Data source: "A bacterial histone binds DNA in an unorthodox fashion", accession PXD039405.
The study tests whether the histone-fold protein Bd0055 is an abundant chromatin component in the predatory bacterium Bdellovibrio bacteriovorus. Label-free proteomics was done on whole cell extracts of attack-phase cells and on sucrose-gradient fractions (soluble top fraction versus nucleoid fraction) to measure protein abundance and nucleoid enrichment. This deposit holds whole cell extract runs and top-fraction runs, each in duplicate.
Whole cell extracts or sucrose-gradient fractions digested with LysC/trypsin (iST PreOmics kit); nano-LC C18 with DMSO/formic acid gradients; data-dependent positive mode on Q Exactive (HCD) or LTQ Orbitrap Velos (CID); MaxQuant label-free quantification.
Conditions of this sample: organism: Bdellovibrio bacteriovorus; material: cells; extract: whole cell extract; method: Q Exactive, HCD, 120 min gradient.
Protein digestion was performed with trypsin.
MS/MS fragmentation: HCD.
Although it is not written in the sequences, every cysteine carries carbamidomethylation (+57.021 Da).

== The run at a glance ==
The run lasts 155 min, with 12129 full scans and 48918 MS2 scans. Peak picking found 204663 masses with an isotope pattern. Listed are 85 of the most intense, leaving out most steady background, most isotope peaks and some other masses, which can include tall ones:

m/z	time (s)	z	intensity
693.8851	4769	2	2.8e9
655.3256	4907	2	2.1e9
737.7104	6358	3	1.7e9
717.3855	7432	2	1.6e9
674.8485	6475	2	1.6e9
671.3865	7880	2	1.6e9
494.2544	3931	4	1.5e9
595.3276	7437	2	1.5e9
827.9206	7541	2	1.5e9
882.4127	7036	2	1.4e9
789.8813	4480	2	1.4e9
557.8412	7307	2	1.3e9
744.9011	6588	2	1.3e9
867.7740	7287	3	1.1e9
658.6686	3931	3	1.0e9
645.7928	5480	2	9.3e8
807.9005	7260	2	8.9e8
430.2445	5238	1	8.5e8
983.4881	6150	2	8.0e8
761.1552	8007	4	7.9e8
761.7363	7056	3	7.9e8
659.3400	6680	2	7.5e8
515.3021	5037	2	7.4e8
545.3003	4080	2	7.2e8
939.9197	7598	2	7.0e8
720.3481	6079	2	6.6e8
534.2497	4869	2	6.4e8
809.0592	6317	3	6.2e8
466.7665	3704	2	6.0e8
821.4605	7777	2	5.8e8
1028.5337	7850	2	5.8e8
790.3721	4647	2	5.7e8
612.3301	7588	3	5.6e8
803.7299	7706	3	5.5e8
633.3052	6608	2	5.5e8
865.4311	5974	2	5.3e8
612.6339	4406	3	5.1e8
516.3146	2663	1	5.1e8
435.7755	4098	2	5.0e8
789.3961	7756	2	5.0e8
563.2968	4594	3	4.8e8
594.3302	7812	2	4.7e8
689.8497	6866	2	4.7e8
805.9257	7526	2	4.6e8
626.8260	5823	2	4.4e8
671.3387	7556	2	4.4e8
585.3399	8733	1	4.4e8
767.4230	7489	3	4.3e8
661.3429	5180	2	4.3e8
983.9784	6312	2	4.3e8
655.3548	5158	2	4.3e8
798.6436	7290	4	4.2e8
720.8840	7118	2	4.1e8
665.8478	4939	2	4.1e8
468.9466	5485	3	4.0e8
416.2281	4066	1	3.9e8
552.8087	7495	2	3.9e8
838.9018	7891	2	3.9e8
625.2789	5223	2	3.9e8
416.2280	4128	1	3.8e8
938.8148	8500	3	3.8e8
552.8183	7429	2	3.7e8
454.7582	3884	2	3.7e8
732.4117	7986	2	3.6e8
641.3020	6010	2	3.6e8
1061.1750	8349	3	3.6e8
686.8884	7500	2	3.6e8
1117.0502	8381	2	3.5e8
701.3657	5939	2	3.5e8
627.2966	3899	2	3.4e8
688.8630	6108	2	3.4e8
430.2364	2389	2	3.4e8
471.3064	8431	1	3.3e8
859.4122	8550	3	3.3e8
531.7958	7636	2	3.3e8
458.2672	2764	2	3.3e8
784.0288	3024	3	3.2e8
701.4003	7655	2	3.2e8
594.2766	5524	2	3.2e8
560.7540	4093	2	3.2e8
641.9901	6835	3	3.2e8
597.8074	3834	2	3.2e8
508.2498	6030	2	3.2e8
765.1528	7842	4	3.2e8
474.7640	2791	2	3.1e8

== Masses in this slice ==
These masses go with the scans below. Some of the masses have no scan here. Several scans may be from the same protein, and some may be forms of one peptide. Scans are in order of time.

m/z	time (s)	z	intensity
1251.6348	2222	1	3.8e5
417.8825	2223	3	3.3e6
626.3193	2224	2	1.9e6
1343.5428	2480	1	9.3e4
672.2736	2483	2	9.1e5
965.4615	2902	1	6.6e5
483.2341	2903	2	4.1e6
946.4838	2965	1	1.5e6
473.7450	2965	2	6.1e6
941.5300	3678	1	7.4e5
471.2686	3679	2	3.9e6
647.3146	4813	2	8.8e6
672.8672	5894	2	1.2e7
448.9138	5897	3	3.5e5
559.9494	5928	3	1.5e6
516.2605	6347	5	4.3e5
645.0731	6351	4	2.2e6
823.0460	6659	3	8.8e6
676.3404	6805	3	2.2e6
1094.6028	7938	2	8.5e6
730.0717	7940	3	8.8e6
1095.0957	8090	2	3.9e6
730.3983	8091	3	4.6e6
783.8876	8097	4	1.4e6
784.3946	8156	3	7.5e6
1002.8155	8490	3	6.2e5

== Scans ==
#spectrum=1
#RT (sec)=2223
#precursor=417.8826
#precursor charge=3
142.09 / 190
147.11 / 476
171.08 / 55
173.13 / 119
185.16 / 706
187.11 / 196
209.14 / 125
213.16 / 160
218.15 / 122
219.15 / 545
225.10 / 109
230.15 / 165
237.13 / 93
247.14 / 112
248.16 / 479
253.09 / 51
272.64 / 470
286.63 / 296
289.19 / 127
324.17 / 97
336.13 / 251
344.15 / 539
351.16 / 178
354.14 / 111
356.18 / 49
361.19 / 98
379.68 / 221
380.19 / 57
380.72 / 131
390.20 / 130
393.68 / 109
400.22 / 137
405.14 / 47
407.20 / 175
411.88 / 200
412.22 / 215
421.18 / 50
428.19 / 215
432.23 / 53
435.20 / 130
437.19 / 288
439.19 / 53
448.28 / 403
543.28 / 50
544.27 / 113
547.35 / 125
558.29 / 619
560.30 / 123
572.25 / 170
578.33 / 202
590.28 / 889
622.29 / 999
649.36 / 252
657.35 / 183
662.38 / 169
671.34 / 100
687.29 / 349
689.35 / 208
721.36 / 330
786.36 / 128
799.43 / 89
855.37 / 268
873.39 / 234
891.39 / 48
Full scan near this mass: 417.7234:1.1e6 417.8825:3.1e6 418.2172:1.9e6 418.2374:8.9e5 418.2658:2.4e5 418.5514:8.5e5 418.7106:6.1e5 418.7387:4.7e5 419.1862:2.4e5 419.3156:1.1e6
Peak identities:
  147.11 y1
  248.16 y2
  448.28 y4
  547.35 y5
  662.38 y6
  799.43 y7
  400.22 y7^2+
  354.14 b3
  590.28 b5
  891.39 b8
  230.15 y2-H2O
  336.13 b3-H2O
  435.20 b4-H2O
  572.25 b5-H2O
  286.63 b5-H2O^2+
  687.29 b6-H2O
  344.15 b6-H2O^2+
  786.36 b7-H2O
  393.68 b7-H2O^2+
  873.39 b8-H2O
  437.19 b8-H2O^2+
  544.27 b10-H2O^2+
  411.88 precursor-H2O^3+
  187.11 int(VS)
  209.14 int(HV-CO)
  225.10 int(SH)
  237.13 int(HV)
  253.09 int(HD)
  324.17 int(SHV)
  439.19 int(HDVS)
  412.22 precursor-H2O^3+ iso1
Peptide matches:
- ESHVHDVSITK (0.99)
Source protein: Inosine-5'-monophosphate dehydrogenase (guaB, Q6MLD1)

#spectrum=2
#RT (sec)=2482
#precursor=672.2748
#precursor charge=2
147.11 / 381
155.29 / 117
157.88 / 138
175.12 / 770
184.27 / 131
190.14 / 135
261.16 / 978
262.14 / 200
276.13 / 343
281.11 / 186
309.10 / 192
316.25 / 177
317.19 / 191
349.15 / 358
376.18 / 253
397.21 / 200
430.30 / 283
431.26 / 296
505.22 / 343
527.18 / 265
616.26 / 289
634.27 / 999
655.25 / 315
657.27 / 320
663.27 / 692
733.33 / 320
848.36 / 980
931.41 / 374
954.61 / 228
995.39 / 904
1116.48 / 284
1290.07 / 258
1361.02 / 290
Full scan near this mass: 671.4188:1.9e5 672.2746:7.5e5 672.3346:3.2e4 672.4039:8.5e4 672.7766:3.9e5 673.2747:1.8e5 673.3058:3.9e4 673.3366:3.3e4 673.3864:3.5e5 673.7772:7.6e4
Peak identities:
  147.11 y1
  262.14 y2
  376.18 y3
  505.22 y4
  634.27 y5
  733.33 y6
  848.36 y7
  995.39 y8
  349.15 b3
  616.26 y5-H2O
  1116.48 y10-CH4SO
  663.27 precursor-H2O^2+
Peptide matches:
- YGQM(ox)DVEENDK (0.99)
Source protein: Inosine-5'-monophosphate dehydrogenase (guaB, Q6MLD1)

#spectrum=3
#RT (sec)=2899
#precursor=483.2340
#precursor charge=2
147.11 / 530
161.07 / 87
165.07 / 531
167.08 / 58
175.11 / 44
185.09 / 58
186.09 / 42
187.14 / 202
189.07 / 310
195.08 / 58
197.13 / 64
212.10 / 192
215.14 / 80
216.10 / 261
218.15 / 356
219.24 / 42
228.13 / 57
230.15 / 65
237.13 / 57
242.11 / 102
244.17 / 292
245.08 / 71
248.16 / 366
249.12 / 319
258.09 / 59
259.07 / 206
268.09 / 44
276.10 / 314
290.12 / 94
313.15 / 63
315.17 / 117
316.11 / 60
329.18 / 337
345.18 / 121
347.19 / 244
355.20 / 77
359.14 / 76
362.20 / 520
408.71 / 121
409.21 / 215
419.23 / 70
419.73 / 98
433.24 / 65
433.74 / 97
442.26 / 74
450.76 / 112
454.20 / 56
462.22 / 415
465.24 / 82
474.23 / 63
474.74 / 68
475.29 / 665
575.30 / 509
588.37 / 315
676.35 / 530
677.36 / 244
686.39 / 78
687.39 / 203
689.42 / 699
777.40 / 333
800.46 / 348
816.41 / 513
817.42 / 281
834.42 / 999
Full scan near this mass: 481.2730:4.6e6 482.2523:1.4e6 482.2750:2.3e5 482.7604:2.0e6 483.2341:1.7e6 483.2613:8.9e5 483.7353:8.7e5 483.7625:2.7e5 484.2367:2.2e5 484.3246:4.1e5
Peak identities:
  147.11 y1
  218.15 y2
  347.19 y3
  462.22 y4
  575.30 y5
  676.35 y6
  777.40 y7
  834.42 y8
  189.07 b2
  290.12 b3
  329.18 y3-H2O
  816.41 y8-H2O
  408.71 y8-H2O^2+
  161.07 a2
  474.23 precursor-H2O^2+
  316.11 int(DEA)
Peptide matches:
- MGTTLDEAK (0.99)
Source protein: Inosine-5'-monophosphate dehydrogenase (guaB, Q6MLD1)

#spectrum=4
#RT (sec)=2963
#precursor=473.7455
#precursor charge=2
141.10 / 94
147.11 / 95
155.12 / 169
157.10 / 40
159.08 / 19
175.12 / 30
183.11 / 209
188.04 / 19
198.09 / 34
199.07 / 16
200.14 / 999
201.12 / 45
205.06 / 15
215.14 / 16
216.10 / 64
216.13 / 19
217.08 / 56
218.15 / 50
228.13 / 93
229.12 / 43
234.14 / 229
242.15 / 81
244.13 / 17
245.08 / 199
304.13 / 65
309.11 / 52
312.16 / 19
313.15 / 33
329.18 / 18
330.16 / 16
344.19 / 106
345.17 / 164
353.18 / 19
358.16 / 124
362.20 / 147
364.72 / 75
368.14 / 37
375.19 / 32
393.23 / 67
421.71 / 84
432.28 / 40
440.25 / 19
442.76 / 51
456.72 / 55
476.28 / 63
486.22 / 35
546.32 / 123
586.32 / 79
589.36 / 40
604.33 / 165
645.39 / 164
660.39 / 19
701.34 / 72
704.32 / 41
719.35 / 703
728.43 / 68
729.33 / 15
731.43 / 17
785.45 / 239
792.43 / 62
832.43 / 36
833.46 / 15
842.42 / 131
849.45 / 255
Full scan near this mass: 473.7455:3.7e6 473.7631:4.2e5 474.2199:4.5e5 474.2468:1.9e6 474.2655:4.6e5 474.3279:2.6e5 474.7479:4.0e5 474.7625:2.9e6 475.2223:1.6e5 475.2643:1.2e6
Peak identities:
  147.11 y1
  234.14 y2
  362.20 y3
  604.33 y5
  719.35 y6
  832.43 y7
  228.13 b2
  216.13 y2-H2O
  344.19 y3-H2O
  345.17 y3-NH3
  586.32 y5-H2O
  701.34 y6-H2O
  200.14 a2
  198.09 int(QS-H2O)
  201.12 int(ID-CO)
  216.10 int(QS)
  217.08 int(DE-CO)
  229.12 int(ID)
  242.15 int(LQ)
  245.08 int(DE)
  329.18 int(LQS)
  358.16 int(IDE)
  486.22 int(DELQ)
Peptide matches:
- NIDELQSK (0.99)
Source protein: Inosine-5'-monophosphate dehydrogenase (guaB, Q6MLD1)

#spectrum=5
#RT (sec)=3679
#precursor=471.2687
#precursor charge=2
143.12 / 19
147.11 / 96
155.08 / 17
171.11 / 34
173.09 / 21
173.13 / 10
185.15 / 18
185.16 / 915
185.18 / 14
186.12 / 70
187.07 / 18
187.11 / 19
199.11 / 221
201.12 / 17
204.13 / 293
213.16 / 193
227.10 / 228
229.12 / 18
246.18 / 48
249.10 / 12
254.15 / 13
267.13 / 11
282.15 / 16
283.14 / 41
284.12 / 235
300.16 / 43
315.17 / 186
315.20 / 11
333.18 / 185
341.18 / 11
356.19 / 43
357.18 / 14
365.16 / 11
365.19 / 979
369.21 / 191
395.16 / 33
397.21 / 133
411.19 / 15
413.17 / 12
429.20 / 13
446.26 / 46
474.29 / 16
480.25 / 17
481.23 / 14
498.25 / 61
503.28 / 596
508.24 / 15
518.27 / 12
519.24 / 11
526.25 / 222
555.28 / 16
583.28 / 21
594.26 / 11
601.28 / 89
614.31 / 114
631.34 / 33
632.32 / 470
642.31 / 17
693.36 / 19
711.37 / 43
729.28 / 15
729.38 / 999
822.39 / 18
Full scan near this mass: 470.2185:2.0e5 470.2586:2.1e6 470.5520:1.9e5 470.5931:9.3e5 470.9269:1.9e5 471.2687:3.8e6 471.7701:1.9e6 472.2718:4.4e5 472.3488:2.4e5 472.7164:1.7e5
Peak identities:
  147.11 y1
  204.13 y2
  333.18 y3
  446.26 y4
  503.28 y5
  632.32 y6
  729.38 y7
  365.19 y7^2+
  213.16 b2
  186.12 y2-H2O
  187.11 y2-NH3
  315.17 y3-H2O
  614.31 y6-H2O
  711.37 y7-H2O
  356.19 y7-H2O^2+
  185.16 a2
  143.12 int(GI-CO)
  171.11 int(GI)
  187.07 int(EG)
  199.11 int(PE-CO)
  227.10 int(PE)
  282.15 int(EGI-H2O)
  284.12 int(PEG)
  300.16 int(EGI)
  357.18 int(GIEG)
  397.21 int(PEGI)
  429.20 int(EGIE)
  526.25 int(PEGIE)
Peptide matches:
- LVPEGIEGK (0.99)
Source protein: Inosine-5'-monophosphate dehydrogenase (guaB, Q6MLD1)

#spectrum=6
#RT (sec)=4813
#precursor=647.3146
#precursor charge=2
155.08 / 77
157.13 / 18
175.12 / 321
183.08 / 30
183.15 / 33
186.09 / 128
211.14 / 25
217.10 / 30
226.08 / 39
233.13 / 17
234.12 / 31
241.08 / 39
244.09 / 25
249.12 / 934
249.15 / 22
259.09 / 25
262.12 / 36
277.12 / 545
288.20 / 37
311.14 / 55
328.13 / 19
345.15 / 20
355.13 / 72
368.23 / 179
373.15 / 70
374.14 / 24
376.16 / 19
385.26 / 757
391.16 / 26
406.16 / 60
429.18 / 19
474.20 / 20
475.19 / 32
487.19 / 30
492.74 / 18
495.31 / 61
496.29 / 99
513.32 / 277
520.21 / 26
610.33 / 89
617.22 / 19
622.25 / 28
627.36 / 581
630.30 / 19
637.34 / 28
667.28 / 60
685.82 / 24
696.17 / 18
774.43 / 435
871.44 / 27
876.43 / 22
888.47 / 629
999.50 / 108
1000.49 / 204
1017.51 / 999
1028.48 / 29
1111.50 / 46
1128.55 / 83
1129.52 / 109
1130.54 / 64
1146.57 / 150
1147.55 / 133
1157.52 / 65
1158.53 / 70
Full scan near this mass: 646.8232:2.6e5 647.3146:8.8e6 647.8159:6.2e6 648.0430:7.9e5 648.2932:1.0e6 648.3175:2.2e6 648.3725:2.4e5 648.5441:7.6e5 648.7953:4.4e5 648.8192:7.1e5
Peak identities:
  175.12 y1
  288.20 y2
  385.26 y3
  513.32 y4
  627.36 y5
  774.43 y6
  888.47 y7
  1017.51 y8
  277.12 b2
  406.16 b3
  520.21 b4
  667.28 b5
  368.23 y3-NH3
  495.31 y4-H2O
  496.29 y4-NH3
  610.33 y5-NH3
  871.44 y7-NH3
  999.50 y8-H2O
  1000.49 y8-NH3
  1128.55 y9-H2O
  1129.52 y9-NH3
  249.12 a2
  183.15 int(PI-CO)
  211.14 int(PI)
  226.08 int(EN-H2O)
  234.12 int(NF-CO)
  241.08 int(EE-H2O)
  244.09 int(EN)
  259.09 int(EE)
  262.12 int(NF)
  373.15 int(ENF-H2O)
  391.16 int(ENF)
Peptide matches:
- FEENFNQPIR (0.99)
Source protein: Inosine-5'-monophosphate dehydrogenase (guaB, Q6MLD1)

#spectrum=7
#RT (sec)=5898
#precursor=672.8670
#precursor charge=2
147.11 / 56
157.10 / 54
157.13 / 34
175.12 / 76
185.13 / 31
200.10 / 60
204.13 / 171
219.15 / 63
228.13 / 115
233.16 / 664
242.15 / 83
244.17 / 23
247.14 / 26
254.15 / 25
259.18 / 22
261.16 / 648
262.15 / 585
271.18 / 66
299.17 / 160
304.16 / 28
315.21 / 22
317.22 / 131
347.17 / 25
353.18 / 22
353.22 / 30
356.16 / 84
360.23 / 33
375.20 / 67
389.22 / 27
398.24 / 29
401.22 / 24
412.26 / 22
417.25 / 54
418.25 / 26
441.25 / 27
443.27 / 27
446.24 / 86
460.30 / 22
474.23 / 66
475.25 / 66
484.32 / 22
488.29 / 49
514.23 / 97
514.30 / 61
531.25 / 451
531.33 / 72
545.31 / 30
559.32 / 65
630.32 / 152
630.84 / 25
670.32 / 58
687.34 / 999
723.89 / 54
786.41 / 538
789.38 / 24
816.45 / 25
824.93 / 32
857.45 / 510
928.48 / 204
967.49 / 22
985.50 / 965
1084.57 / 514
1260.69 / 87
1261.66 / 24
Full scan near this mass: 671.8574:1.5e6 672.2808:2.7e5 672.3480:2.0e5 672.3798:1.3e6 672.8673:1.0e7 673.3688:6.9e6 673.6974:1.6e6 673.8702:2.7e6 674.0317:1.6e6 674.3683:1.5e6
Peak identities:
  175.12 y1
  262.15 y2
  474.23 y4
  531.25 y5
  630.32 y6
  687.34 y7
  786.41 y8
  857.45 y9
  928.48 y10
  985.50 y11
  1084.57 y12
  261.16 b2
  360.23 b3
  417.25 b4
  488.29 b5
  559.32 b6
  514.23 y5-NH3
  670.32 y7-NH3
  967.49 y11-H2O
  233.16 a2
  531.33 a6
  157.10 int(VG)
  200.10 int(GAA)
  219.15 int(FV-CO)
  228.13 int(VGA)
  242.15 int(AAV)
  247.14 int(FV)
  254.15 int(VGP)
  299.17 int(VGAA)
  304.16 int(FVG)
  375.20 int(FVGA)
Peptide matches:
- LFVGAAVGVGPDSR (0.99)
Source protein: Inosine-5'-monophosphate dehydrogenase (guaB, Q6MLD1)

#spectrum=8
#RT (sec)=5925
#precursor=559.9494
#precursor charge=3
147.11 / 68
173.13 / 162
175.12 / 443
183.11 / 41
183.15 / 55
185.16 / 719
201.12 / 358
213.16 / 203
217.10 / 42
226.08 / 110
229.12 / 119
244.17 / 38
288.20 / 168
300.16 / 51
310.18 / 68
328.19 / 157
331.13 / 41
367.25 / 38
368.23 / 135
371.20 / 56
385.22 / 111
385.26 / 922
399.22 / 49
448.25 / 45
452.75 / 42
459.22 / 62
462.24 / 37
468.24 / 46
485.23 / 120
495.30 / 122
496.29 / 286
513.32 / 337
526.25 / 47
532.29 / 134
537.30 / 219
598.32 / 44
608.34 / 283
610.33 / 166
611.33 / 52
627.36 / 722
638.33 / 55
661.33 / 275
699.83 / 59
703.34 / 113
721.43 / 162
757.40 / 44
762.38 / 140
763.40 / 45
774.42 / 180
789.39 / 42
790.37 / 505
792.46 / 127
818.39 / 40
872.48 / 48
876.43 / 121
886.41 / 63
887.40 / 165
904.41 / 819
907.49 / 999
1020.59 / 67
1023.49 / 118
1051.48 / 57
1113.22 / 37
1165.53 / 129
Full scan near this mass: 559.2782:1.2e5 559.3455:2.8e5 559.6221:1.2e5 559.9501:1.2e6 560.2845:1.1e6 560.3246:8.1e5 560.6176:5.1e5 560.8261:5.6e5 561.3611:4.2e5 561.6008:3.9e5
Compared with scan 6, this peptide measures about 384.21 Da heavier. Shared peaks include scan 6's y1, y2, y3, y4, y5 and y6. Moved by the same mass: that scan's b2 to 661.33 (b5 here), b3 to 790.37 (b6 here), b4 to 904.41 (b7 here), b5 to 1051.48 (b8 here).
Peak identities:
  175.12 y1
  288.20 y2
  385.26 y3
  513.32 y4
  627.36 y5
  774.42 y6
  229.12 b2
  385.22 b3
  532.29 b4
  661.33 b5
  790.37 b6
  904.41 b7
  1051.48 b8
  526.25 b8^2+
  1165.53 b9
  367.25 y3-H2O
  368.23 y3-NH3
  495.30 y4-H2O
  496.29 y4-NH3
  610.33 y5-NH3
  757.40 y6-NH3
  886.41 b7-H2O
  887.40 b7-NH3
  201.12 a2
  762.38 a6
  1023.49 a8
Peptide matches:
- DLRFEENFNQPIR (0.99)
Source protein: Inosine-5'-monophosphate dehydrogenase (guaB, Q6MLD1)
Looks chimeric with: VIDALAGGLYK (2+), giving y1 147.11, b2 213.16, y2 310.18, b3 328.19, b4 399.22, y5 537.30, y6 608.34, y7 721.43, y8 792.46, y9 907.49

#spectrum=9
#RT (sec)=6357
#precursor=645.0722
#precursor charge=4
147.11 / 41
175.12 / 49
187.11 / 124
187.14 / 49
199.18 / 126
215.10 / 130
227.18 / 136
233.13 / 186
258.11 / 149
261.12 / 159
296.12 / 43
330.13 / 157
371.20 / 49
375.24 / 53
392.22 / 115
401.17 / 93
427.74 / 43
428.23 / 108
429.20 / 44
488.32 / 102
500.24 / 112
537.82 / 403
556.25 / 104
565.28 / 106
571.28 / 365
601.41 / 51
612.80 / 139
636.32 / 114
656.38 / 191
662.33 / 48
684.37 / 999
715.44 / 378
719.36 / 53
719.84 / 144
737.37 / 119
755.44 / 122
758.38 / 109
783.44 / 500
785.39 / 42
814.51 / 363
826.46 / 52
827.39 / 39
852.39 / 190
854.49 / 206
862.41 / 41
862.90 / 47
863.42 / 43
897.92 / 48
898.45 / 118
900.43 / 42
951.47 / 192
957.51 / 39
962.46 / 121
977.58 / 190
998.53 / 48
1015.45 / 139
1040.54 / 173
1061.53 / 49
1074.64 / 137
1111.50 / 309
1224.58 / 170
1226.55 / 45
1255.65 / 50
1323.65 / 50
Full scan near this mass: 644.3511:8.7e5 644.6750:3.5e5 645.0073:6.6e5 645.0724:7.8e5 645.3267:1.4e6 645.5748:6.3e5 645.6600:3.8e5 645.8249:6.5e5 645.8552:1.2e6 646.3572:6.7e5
Peak identities:
  147.11 y1
  428.23 y4
  565.28 y5
  636.32 y6
  737.37 y7
  852.39 y8
  951.47 y9
  1111.50 y10
  556.25 y10^2+
  1224.58 y11
  612.80 y11^2+
  1323.65 y12
  662.33 y12^2+
  719.84 y13^2+
  862.41 y16^2+
  897.92 y17^2+
  371.20 b3
  500.24 b4
  571.28 b5
  684.37 b6
  783.44 b7
  392.22 b7^2+
  854.49 b8
  427.74 b8^2+
  1040.54 b10
  719.36 y7-H2O
  962.46 b18-H2O^2+
  656.38 a6
  755.44 a7
  187.11 int(DV-CO)
  215.10 int(DV)
  258.11 int(AAD)
  330.13 int(DVD)
  401.17 int(ADVD)
Peptide matches:
- DRVEALVAADVDVLCVDTAHGHSK (0.99)
Source protein: Inosine-5'-monophosphate dehydrogenase (guaB, Q6MLD1)
Looks chimeric with: ESPYVNLIVTR (2+), giving y1 175.12, y3 375.24, y4 488.32, y5 601.41, y6 715.44, y7 814.51, y8 977.58, y9 1074.64

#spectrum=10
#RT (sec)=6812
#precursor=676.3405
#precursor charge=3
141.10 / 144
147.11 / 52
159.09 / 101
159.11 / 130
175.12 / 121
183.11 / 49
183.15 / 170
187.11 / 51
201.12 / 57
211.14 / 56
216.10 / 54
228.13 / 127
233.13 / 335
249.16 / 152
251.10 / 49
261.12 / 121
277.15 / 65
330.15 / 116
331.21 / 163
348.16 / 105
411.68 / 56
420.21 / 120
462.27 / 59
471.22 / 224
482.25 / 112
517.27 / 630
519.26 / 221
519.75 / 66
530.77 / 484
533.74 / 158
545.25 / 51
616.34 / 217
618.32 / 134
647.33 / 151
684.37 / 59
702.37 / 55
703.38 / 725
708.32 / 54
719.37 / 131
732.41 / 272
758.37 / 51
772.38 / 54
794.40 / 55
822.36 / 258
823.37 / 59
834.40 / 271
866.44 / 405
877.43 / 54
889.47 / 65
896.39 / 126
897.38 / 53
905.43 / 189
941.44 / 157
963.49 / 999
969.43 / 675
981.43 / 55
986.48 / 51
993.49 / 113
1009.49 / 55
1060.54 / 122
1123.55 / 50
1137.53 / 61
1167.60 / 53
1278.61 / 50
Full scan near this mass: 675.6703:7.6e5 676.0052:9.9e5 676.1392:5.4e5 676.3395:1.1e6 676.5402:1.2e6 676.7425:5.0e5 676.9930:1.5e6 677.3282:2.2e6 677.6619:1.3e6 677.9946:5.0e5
Peak identities:
  175.12 y1
  519.26 y4
  618.32 y5
  719.37 y6
  834.40 y7
  981.43 y8
  277.15 b2
  702.37 b6
  758.37 y14-H2O^2+
  684.37 b6-H2O
  249.16 a2
  703.38 b6 iso1
Peptide matches:
- YLNTPIISAAM(ox)DTVTENR at M+2 (0.90)
Source protein: Inosine-5'-monophosphate dehydrogenase (guaB, Q6MLD1)

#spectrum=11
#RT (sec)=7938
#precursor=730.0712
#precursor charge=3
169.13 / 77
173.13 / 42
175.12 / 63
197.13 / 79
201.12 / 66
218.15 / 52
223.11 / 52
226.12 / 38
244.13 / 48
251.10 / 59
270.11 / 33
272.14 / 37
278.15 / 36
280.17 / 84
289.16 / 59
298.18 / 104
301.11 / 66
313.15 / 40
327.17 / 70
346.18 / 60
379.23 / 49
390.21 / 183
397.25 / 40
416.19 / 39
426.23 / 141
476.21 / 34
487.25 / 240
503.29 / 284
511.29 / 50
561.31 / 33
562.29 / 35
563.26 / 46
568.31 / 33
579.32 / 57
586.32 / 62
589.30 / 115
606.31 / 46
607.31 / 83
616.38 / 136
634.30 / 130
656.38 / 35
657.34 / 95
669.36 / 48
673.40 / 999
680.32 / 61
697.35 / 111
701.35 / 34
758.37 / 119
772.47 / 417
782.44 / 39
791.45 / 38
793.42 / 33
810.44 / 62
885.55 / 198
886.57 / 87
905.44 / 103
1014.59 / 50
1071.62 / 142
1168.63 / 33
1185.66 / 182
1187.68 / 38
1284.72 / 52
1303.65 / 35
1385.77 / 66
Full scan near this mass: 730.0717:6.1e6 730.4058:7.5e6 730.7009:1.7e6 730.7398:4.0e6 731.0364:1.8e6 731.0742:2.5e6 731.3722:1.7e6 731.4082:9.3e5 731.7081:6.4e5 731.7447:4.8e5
Peak identities:
  175.12 y1
  289.16 y2
  390.21 y3
  503.29 y4
  616.38 y5
  673.40 y6
  772.47 y7
  885.55 y8
  1014.59 y9
  1071.62 y10
  1185.66 y11
  1284.72 y12
  1385.77 y13
  791.45 y15^2+
  251.10 b2
  607.31 b6
  1303.65 b13
  272.14 y2-NH3
  1168.63 y11-NH3
  782.44 y15-H2O^2+
  346.18 b3-H2O
  589.30 b6-H2O
  223.11 a2
  579.32 a6
  169.13 int(VP-CO)
  173.13 int(SI-CO)
  197.13 int(VP)
  201.12 int(SI)
  280.17 int(PVT-H2O)
  298.18 int(PVT)
  301.11 int(NGE)
  397.25 int(VPVT)
  511.29 int(PVTVN)
  568.31 int(PVTVNG)
Peptide matches:
- YSISGVPVTVNGELVGILTNR (0.99)
Source protein: Inosine-5'-monophosphate dehydrogenase (guaB, Q6MLD1)
Looks chimeric with: GSVPGGGFFAPPTIFGDVPGDAK (3+), giving y2 218.15, b3 244.13, y5 487.25, y6 586.32, y7 701.35, y8 758.37, y9 905.44

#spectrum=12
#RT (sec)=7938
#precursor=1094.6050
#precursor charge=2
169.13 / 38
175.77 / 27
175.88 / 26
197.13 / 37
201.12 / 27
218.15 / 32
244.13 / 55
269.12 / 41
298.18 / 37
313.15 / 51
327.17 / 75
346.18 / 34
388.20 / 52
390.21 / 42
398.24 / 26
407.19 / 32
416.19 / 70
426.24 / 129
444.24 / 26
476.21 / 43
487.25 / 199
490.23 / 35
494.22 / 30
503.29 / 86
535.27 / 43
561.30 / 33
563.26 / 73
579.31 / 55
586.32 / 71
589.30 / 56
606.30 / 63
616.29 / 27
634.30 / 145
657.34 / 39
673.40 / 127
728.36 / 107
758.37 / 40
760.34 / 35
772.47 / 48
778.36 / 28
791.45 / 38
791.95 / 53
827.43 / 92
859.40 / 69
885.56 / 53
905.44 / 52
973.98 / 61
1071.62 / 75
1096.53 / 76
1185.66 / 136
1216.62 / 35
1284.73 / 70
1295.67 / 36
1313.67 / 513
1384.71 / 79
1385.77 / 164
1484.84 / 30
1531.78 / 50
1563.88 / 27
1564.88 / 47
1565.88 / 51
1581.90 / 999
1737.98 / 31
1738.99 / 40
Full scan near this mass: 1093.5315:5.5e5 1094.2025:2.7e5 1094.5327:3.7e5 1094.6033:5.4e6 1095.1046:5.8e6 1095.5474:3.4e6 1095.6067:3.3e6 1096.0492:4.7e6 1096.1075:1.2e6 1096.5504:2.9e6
Same neutral mass as scan 11, in a different charge state and at about the same time. Shared peaks include scan 11's y6, y7, y8, y10, y11, y12, y13 and y15^2+.
Peak identities:
  390.21 y3
  503.29 y4
  673.40 y6
  772.47 y7
  885.56 y8
  1071.62 y10
  1185.66 y11
  1284.73 y12
  1385.77 y13
  1484.84 y14
  1581.90 y15
  791.45 y15^2+
  1737.98 y17
  1563.88 y15-H2O
  1564.88 y15-NH3
  346.18 b3-H2O
  490.23 b5-H2O
  589.30 b6-H2O
  169.13 int(VP-CO)
  197.13 int(VP)
  201.12 int(SI)
  298.18 int(PVT)
  791.95 y15^2+ iso1
  1565.88 y15-NH3 iso1
  1738.99 y17 iso1
Peptide matches:
- YSISGVPVTVNGELVGILTNR (0.99)
Source protein: Inosine-5'-monophosphate dehydrogenase (guaB, Q6MLD1)
Looks chimeric with: GSVPGGGFFAPPTIFGDVPGDAK (2+), giving y2 218.15, b3 244.13, y5 487.25, y6 586.32, y8 758.37, y9 905.44, y12 1216.62, y13 1313.67, y14 1384.71, y15 1531.78

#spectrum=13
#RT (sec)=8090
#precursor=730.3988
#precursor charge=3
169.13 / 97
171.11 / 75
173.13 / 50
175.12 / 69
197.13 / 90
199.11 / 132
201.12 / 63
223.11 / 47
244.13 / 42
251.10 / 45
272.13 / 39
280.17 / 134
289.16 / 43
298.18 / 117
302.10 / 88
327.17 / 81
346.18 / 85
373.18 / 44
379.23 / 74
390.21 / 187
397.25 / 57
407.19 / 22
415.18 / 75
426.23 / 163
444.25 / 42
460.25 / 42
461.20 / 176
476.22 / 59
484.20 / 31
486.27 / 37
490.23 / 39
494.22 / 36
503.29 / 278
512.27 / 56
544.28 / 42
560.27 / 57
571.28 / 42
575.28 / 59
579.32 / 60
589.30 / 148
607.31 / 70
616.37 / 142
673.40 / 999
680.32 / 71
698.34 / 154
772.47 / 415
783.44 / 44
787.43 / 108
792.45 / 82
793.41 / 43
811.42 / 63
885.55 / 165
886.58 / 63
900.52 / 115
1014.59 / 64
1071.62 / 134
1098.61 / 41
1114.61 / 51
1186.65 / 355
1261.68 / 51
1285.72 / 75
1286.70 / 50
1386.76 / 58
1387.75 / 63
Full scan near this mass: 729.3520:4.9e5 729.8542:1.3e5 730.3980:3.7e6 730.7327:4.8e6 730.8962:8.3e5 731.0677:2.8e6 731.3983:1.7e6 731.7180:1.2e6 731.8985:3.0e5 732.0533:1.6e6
Relative to scan 12, the neutral mass is about 0.98 Da heavier. Recurring here: scan 12's y3, y4, y6, y7, y8 and y10. Moved by the same mass: that scan's y11 to 1186.65, y13 to 1386.76.
Peak identities:
  175.12 y1
  289.16 y2
  390.21 y3
  503.29 y4
  616.37 y5
  673.40 y6
  772.47 y7
  885.55 y8
  1014.59 y9
  1071.62 y10
  1186.65 y11
  1386.76 y13
  251.10 b2
  607.31 b6
  272.13 y2-NH3
  373.18 y3-NH3
  486.27 y4-NH3
  783.44 y15-NH3^2+
  346.18 b3-H2O
  490.23 b5-H2O
  589.30 b6-H2O
  223.11 a2
  579.32 a6
  169.13 int(VP-CO)
  171.11 int(GI)
  173.13 int(SI-CO)
  197.13 int(VP)
  201.12 int(SI)
  244.13 int(SGV)
  280.17 int(PVT-H2O)
  298.18 int(PVT)
  302.10 int(N(deam)GE)
  397.25 int(VPVT)
  415.18 int(N(deam)GEL)
  512.27 int(PVTVN(deam))
  1387.75 y13 iso1
Peptide matches:
- YSISGVPVTVN(deam)GELVGILTNR (0.99)
Source protein: Inosine-5'-monophosphate dehydrogenase (guaB, Q6MLD1)

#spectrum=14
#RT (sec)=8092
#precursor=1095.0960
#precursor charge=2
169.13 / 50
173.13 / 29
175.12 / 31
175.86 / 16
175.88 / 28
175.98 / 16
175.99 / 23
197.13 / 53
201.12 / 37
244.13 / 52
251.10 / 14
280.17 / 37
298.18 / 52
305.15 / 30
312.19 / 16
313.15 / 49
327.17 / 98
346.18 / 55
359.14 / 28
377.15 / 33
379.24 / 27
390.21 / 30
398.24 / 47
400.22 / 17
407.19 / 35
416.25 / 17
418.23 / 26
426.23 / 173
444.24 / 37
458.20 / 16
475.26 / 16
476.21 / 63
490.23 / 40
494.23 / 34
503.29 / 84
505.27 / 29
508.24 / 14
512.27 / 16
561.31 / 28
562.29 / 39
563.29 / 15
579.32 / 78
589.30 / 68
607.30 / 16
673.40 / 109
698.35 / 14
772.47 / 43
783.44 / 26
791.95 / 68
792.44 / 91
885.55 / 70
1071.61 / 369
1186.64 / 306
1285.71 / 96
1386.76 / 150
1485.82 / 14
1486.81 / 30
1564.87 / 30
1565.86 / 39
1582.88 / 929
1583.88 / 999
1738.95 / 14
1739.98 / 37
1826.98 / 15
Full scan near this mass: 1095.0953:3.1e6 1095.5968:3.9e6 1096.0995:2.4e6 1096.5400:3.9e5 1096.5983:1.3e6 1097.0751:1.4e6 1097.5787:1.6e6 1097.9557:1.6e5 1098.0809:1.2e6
The same neutral mass as scan 13, in a different charge state and at about the same time. The peaks in common include that scan's y3, y4, y6, y7, y8, y10, y11 and y13.
Peak identities:
  175.12 y1
  390.21 y3
  503.29 y4
  673.40 y6
  772.47 y7
  885.55 y8
  1071.61 y10
  1186.64 y11
  1285.71 y12
  1386.76 y13
  1485.82 y14
  1582.88 y15
  791.95 y15^2+
  1738.95 y17
  251.10 b2
  508.24 b5
  607.30 b6
  1564.87 y15-H2O
  1565.86 y15-NH3
  346.18 b3-H2O
  490.23 b5-H2O
  589.30 b6-H2O
  579.32 a6
  169.13 int(VP-CO)
  173.13 int(SI-CO)
  197.13 int(VP)
  201.12 int(SI)
  244.13 int(SGV)
  280.17 int(PVT-H2O)
  298.18 int(PVT)
  512.27 int(PVTVN(deam))
  1583.88 y15 iso1
Peptide matches:
- YSISGVPVTVN(deam)GELVGILTNR (0.99)
Source protein: Inosine-5'-monophosphate dehydrogenase (guaB, Q6MLD1)

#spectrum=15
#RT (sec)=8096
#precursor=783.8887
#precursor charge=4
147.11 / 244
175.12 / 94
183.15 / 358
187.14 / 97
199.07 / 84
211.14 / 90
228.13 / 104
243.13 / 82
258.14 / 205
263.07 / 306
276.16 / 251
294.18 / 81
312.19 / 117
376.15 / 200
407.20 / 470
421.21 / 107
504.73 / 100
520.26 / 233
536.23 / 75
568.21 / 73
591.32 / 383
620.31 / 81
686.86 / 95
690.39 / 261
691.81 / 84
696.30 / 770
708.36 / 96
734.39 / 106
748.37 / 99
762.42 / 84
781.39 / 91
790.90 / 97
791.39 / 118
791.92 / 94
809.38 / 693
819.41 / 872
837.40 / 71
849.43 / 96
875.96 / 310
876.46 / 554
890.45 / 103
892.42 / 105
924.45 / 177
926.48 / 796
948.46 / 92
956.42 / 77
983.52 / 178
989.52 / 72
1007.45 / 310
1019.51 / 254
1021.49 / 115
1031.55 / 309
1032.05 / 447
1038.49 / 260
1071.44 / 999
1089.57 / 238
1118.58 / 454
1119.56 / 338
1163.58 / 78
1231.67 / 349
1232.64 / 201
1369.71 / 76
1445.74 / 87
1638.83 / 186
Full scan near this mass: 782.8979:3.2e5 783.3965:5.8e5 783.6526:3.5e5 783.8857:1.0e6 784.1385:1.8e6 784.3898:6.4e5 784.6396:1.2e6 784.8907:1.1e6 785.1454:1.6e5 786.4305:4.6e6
Peak identities:
  147.11 y1
  276.16 y2
  407.20 y3
  591.32 y5
  690.39 y6
  890.45 y8
  1019.51 y9
  1118.58 y10
  1231.67 y11
  790.90 y14^2+
  819.41 y15^2+
  875.96 y16^2+
  926.48 y17^2+
  1031.55 y19^2+
  421.21 b3
  696.30 b6
  809.38 b7
  956.42 b8
  1071.44 b9
  536.23 b9^2+
  691.81 b12^2+
  748.37 b13^2+
  258.14 y2-H2O
  892.42 b8-CH4SO
  1007.45 b9-CH4SO
  781.39 a7
  183.15 int(PI-CO)
  211.14 int(PI)
  263.07 int(M(ox)D)
  294.18 int(PIT-H2O)
  312.19 int(PIT)
  376.15 int(IM(ox)D)
  876.46 y16^2+ iso1
  1032.05 y19^2+ iso1
Peptide matches:
- KYESGMIM(ox)DPITLGPDHLVEEAVALMEK (0.99)
Source protein: Inosine-5'-monophosphate dehydrogenase (guaB, Q6MLD1)

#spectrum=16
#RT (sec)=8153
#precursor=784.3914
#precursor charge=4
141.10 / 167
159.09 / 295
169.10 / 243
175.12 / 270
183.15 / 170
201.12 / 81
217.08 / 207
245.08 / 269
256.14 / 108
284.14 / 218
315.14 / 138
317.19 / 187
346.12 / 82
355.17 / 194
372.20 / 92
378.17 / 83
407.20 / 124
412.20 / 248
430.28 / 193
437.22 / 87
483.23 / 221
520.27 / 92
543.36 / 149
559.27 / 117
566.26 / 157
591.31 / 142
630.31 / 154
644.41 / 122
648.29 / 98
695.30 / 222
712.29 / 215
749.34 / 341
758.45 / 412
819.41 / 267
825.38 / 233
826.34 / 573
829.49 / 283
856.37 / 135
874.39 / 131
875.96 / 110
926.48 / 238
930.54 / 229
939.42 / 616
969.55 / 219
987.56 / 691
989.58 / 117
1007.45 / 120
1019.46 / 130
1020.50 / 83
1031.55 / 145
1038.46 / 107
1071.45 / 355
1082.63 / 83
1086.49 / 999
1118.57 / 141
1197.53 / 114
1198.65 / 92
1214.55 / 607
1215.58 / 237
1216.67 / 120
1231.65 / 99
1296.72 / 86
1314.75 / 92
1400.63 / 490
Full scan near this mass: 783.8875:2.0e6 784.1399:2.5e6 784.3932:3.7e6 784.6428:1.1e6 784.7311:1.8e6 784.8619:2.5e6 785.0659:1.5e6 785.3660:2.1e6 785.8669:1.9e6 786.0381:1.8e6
Peak identities:
  407.20 y3
  591.31 y5
  1118.57 y10
  1231.65 y11
  819.41 y15^2+
  875.96 y16^2+
  926.48 y17^2+
  1031.55 y19^2+
  712.29 b6
  825.38 b7
  1071.45 b9
  437.22 y8-NH3^2+
  1007.45 b9-CH4SO
  874.39 b16-NH3^2+
Peptide matches:
- KYESGM(ox)IMDPITLGPDHLVEEAVALMEK at M+2 (0.90)
Source protein: Inosine-5'-monophosphate dehydrogenase (guaB, Q6MLD1)

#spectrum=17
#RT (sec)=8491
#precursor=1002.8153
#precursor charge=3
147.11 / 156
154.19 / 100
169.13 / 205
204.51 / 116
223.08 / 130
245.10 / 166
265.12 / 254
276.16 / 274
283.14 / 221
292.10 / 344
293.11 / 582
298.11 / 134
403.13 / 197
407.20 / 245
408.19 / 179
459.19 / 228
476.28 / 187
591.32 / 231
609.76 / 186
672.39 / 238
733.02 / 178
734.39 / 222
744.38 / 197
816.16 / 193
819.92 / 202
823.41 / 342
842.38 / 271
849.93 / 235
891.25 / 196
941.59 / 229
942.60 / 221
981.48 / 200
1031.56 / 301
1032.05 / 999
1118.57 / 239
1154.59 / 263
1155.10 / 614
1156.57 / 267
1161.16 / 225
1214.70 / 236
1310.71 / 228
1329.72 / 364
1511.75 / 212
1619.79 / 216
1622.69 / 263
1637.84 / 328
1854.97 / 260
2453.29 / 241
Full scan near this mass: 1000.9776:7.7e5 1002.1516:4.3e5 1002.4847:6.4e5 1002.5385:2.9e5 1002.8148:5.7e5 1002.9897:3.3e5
Peak identities:
  147.11 y1
  276.16 y2
  407.20 y3
  591.32 y5
  1118.57 y10
  1637.84 y15
  1031.56 y19^2+
  1154.59 y21^2+
  293.11 b2
  672.39 y6-H2O
  1619.79 y15-H2O
  265.12 a2
  292.10 int(SGM(ox))
  1155.10 y21^2+ iso1
Peptide matches:
- YESGM(ox)IMDPITLGPDHLVEEAVALMEK at M+2 (0.80)
- YESGMIM(ox)DPITLGPDHLVEEAVALMEK at M+2 (0.05)
The site of the modification is ambiguous.
Source protein: Inosine-5'-monophosphate dehydrogenase (guaB, Q6MLD1)

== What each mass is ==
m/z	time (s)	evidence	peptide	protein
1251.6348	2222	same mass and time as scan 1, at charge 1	ESHVHDVSITK	guaB
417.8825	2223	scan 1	ESHVHDVSITK	guaB
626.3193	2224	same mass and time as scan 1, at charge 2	ESHVHDVSITK	guaB
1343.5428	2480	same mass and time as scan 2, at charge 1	YGQM(ox)DVEENDK	guaB
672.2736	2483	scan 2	YGQM(ox)DVEENDK	guaB
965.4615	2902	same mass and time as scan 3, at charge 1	MGTTLDEAK	guaB
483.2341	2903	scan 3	MGTTLDEAK	guaB
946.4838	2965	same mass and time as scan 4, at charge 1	NIDELQSK	guaB
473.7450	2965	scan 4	NIDELQSK	guaB
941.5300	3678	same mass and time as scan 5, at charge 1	LVPEGIEGK	guaB
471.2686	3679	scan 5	LVPEGIEGK	guaB
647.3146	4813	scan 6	FEENFNQPIR	guaB
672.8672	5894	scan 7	LFVGAAVGVGPDSR	guaB
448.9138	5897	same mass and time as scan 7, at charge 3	LFVGAAVGVGPDSR	guaB
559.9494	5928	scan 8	DLRFEENFNQPIR	guaB
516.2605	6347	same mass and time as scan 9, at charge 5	DRVEALVAADVDVLCVDTAHGHSK	guaB
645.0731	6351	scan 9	DRVEALVAADVDVLCVDTAHGHSK	guaB
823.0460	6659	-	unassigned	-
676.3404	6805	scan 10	YLNTPIISAAM(ox)DTVTENR at M+2	guaB
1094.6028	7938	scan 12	YSISGVPVTVNGELVGILTNR	guaB
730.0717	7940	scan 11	YSISGVPVTVNGELVGILTNR	guaB
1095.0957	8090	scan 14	YSISGVPVTVN(deam)GELVGILTNR	guaB
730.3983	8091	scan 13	YSISGVPVTVN(deam)GELVGILTNR	guaB
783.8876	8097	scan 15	KYESGMIM(ox)DPITLGPDHLVEEAVALMEK	guaB
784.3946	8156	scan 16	KYESGM(ox)IMDPITLGPDHLVEEAVALMEK at M+2	guaB
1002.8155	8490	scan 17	YESGM(ox)IMDPITLGPDHLVEEAVALMEK at M+2 (site uncertain)	guaB

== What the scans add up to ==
- Scans 1, 2, 3, 4, 5, 6, 7, 8, 9, 10, 11, 12, 13, 14, 15, 16 and 17: 13 peptides of Inosine-5'-monophosphate dehydrogenase (guaB, Q6MLD1). These scans cover residues 39-56, 88-149, 162-170, 216-253, 400-419, 448-455 and 468-478 of its 487 residues.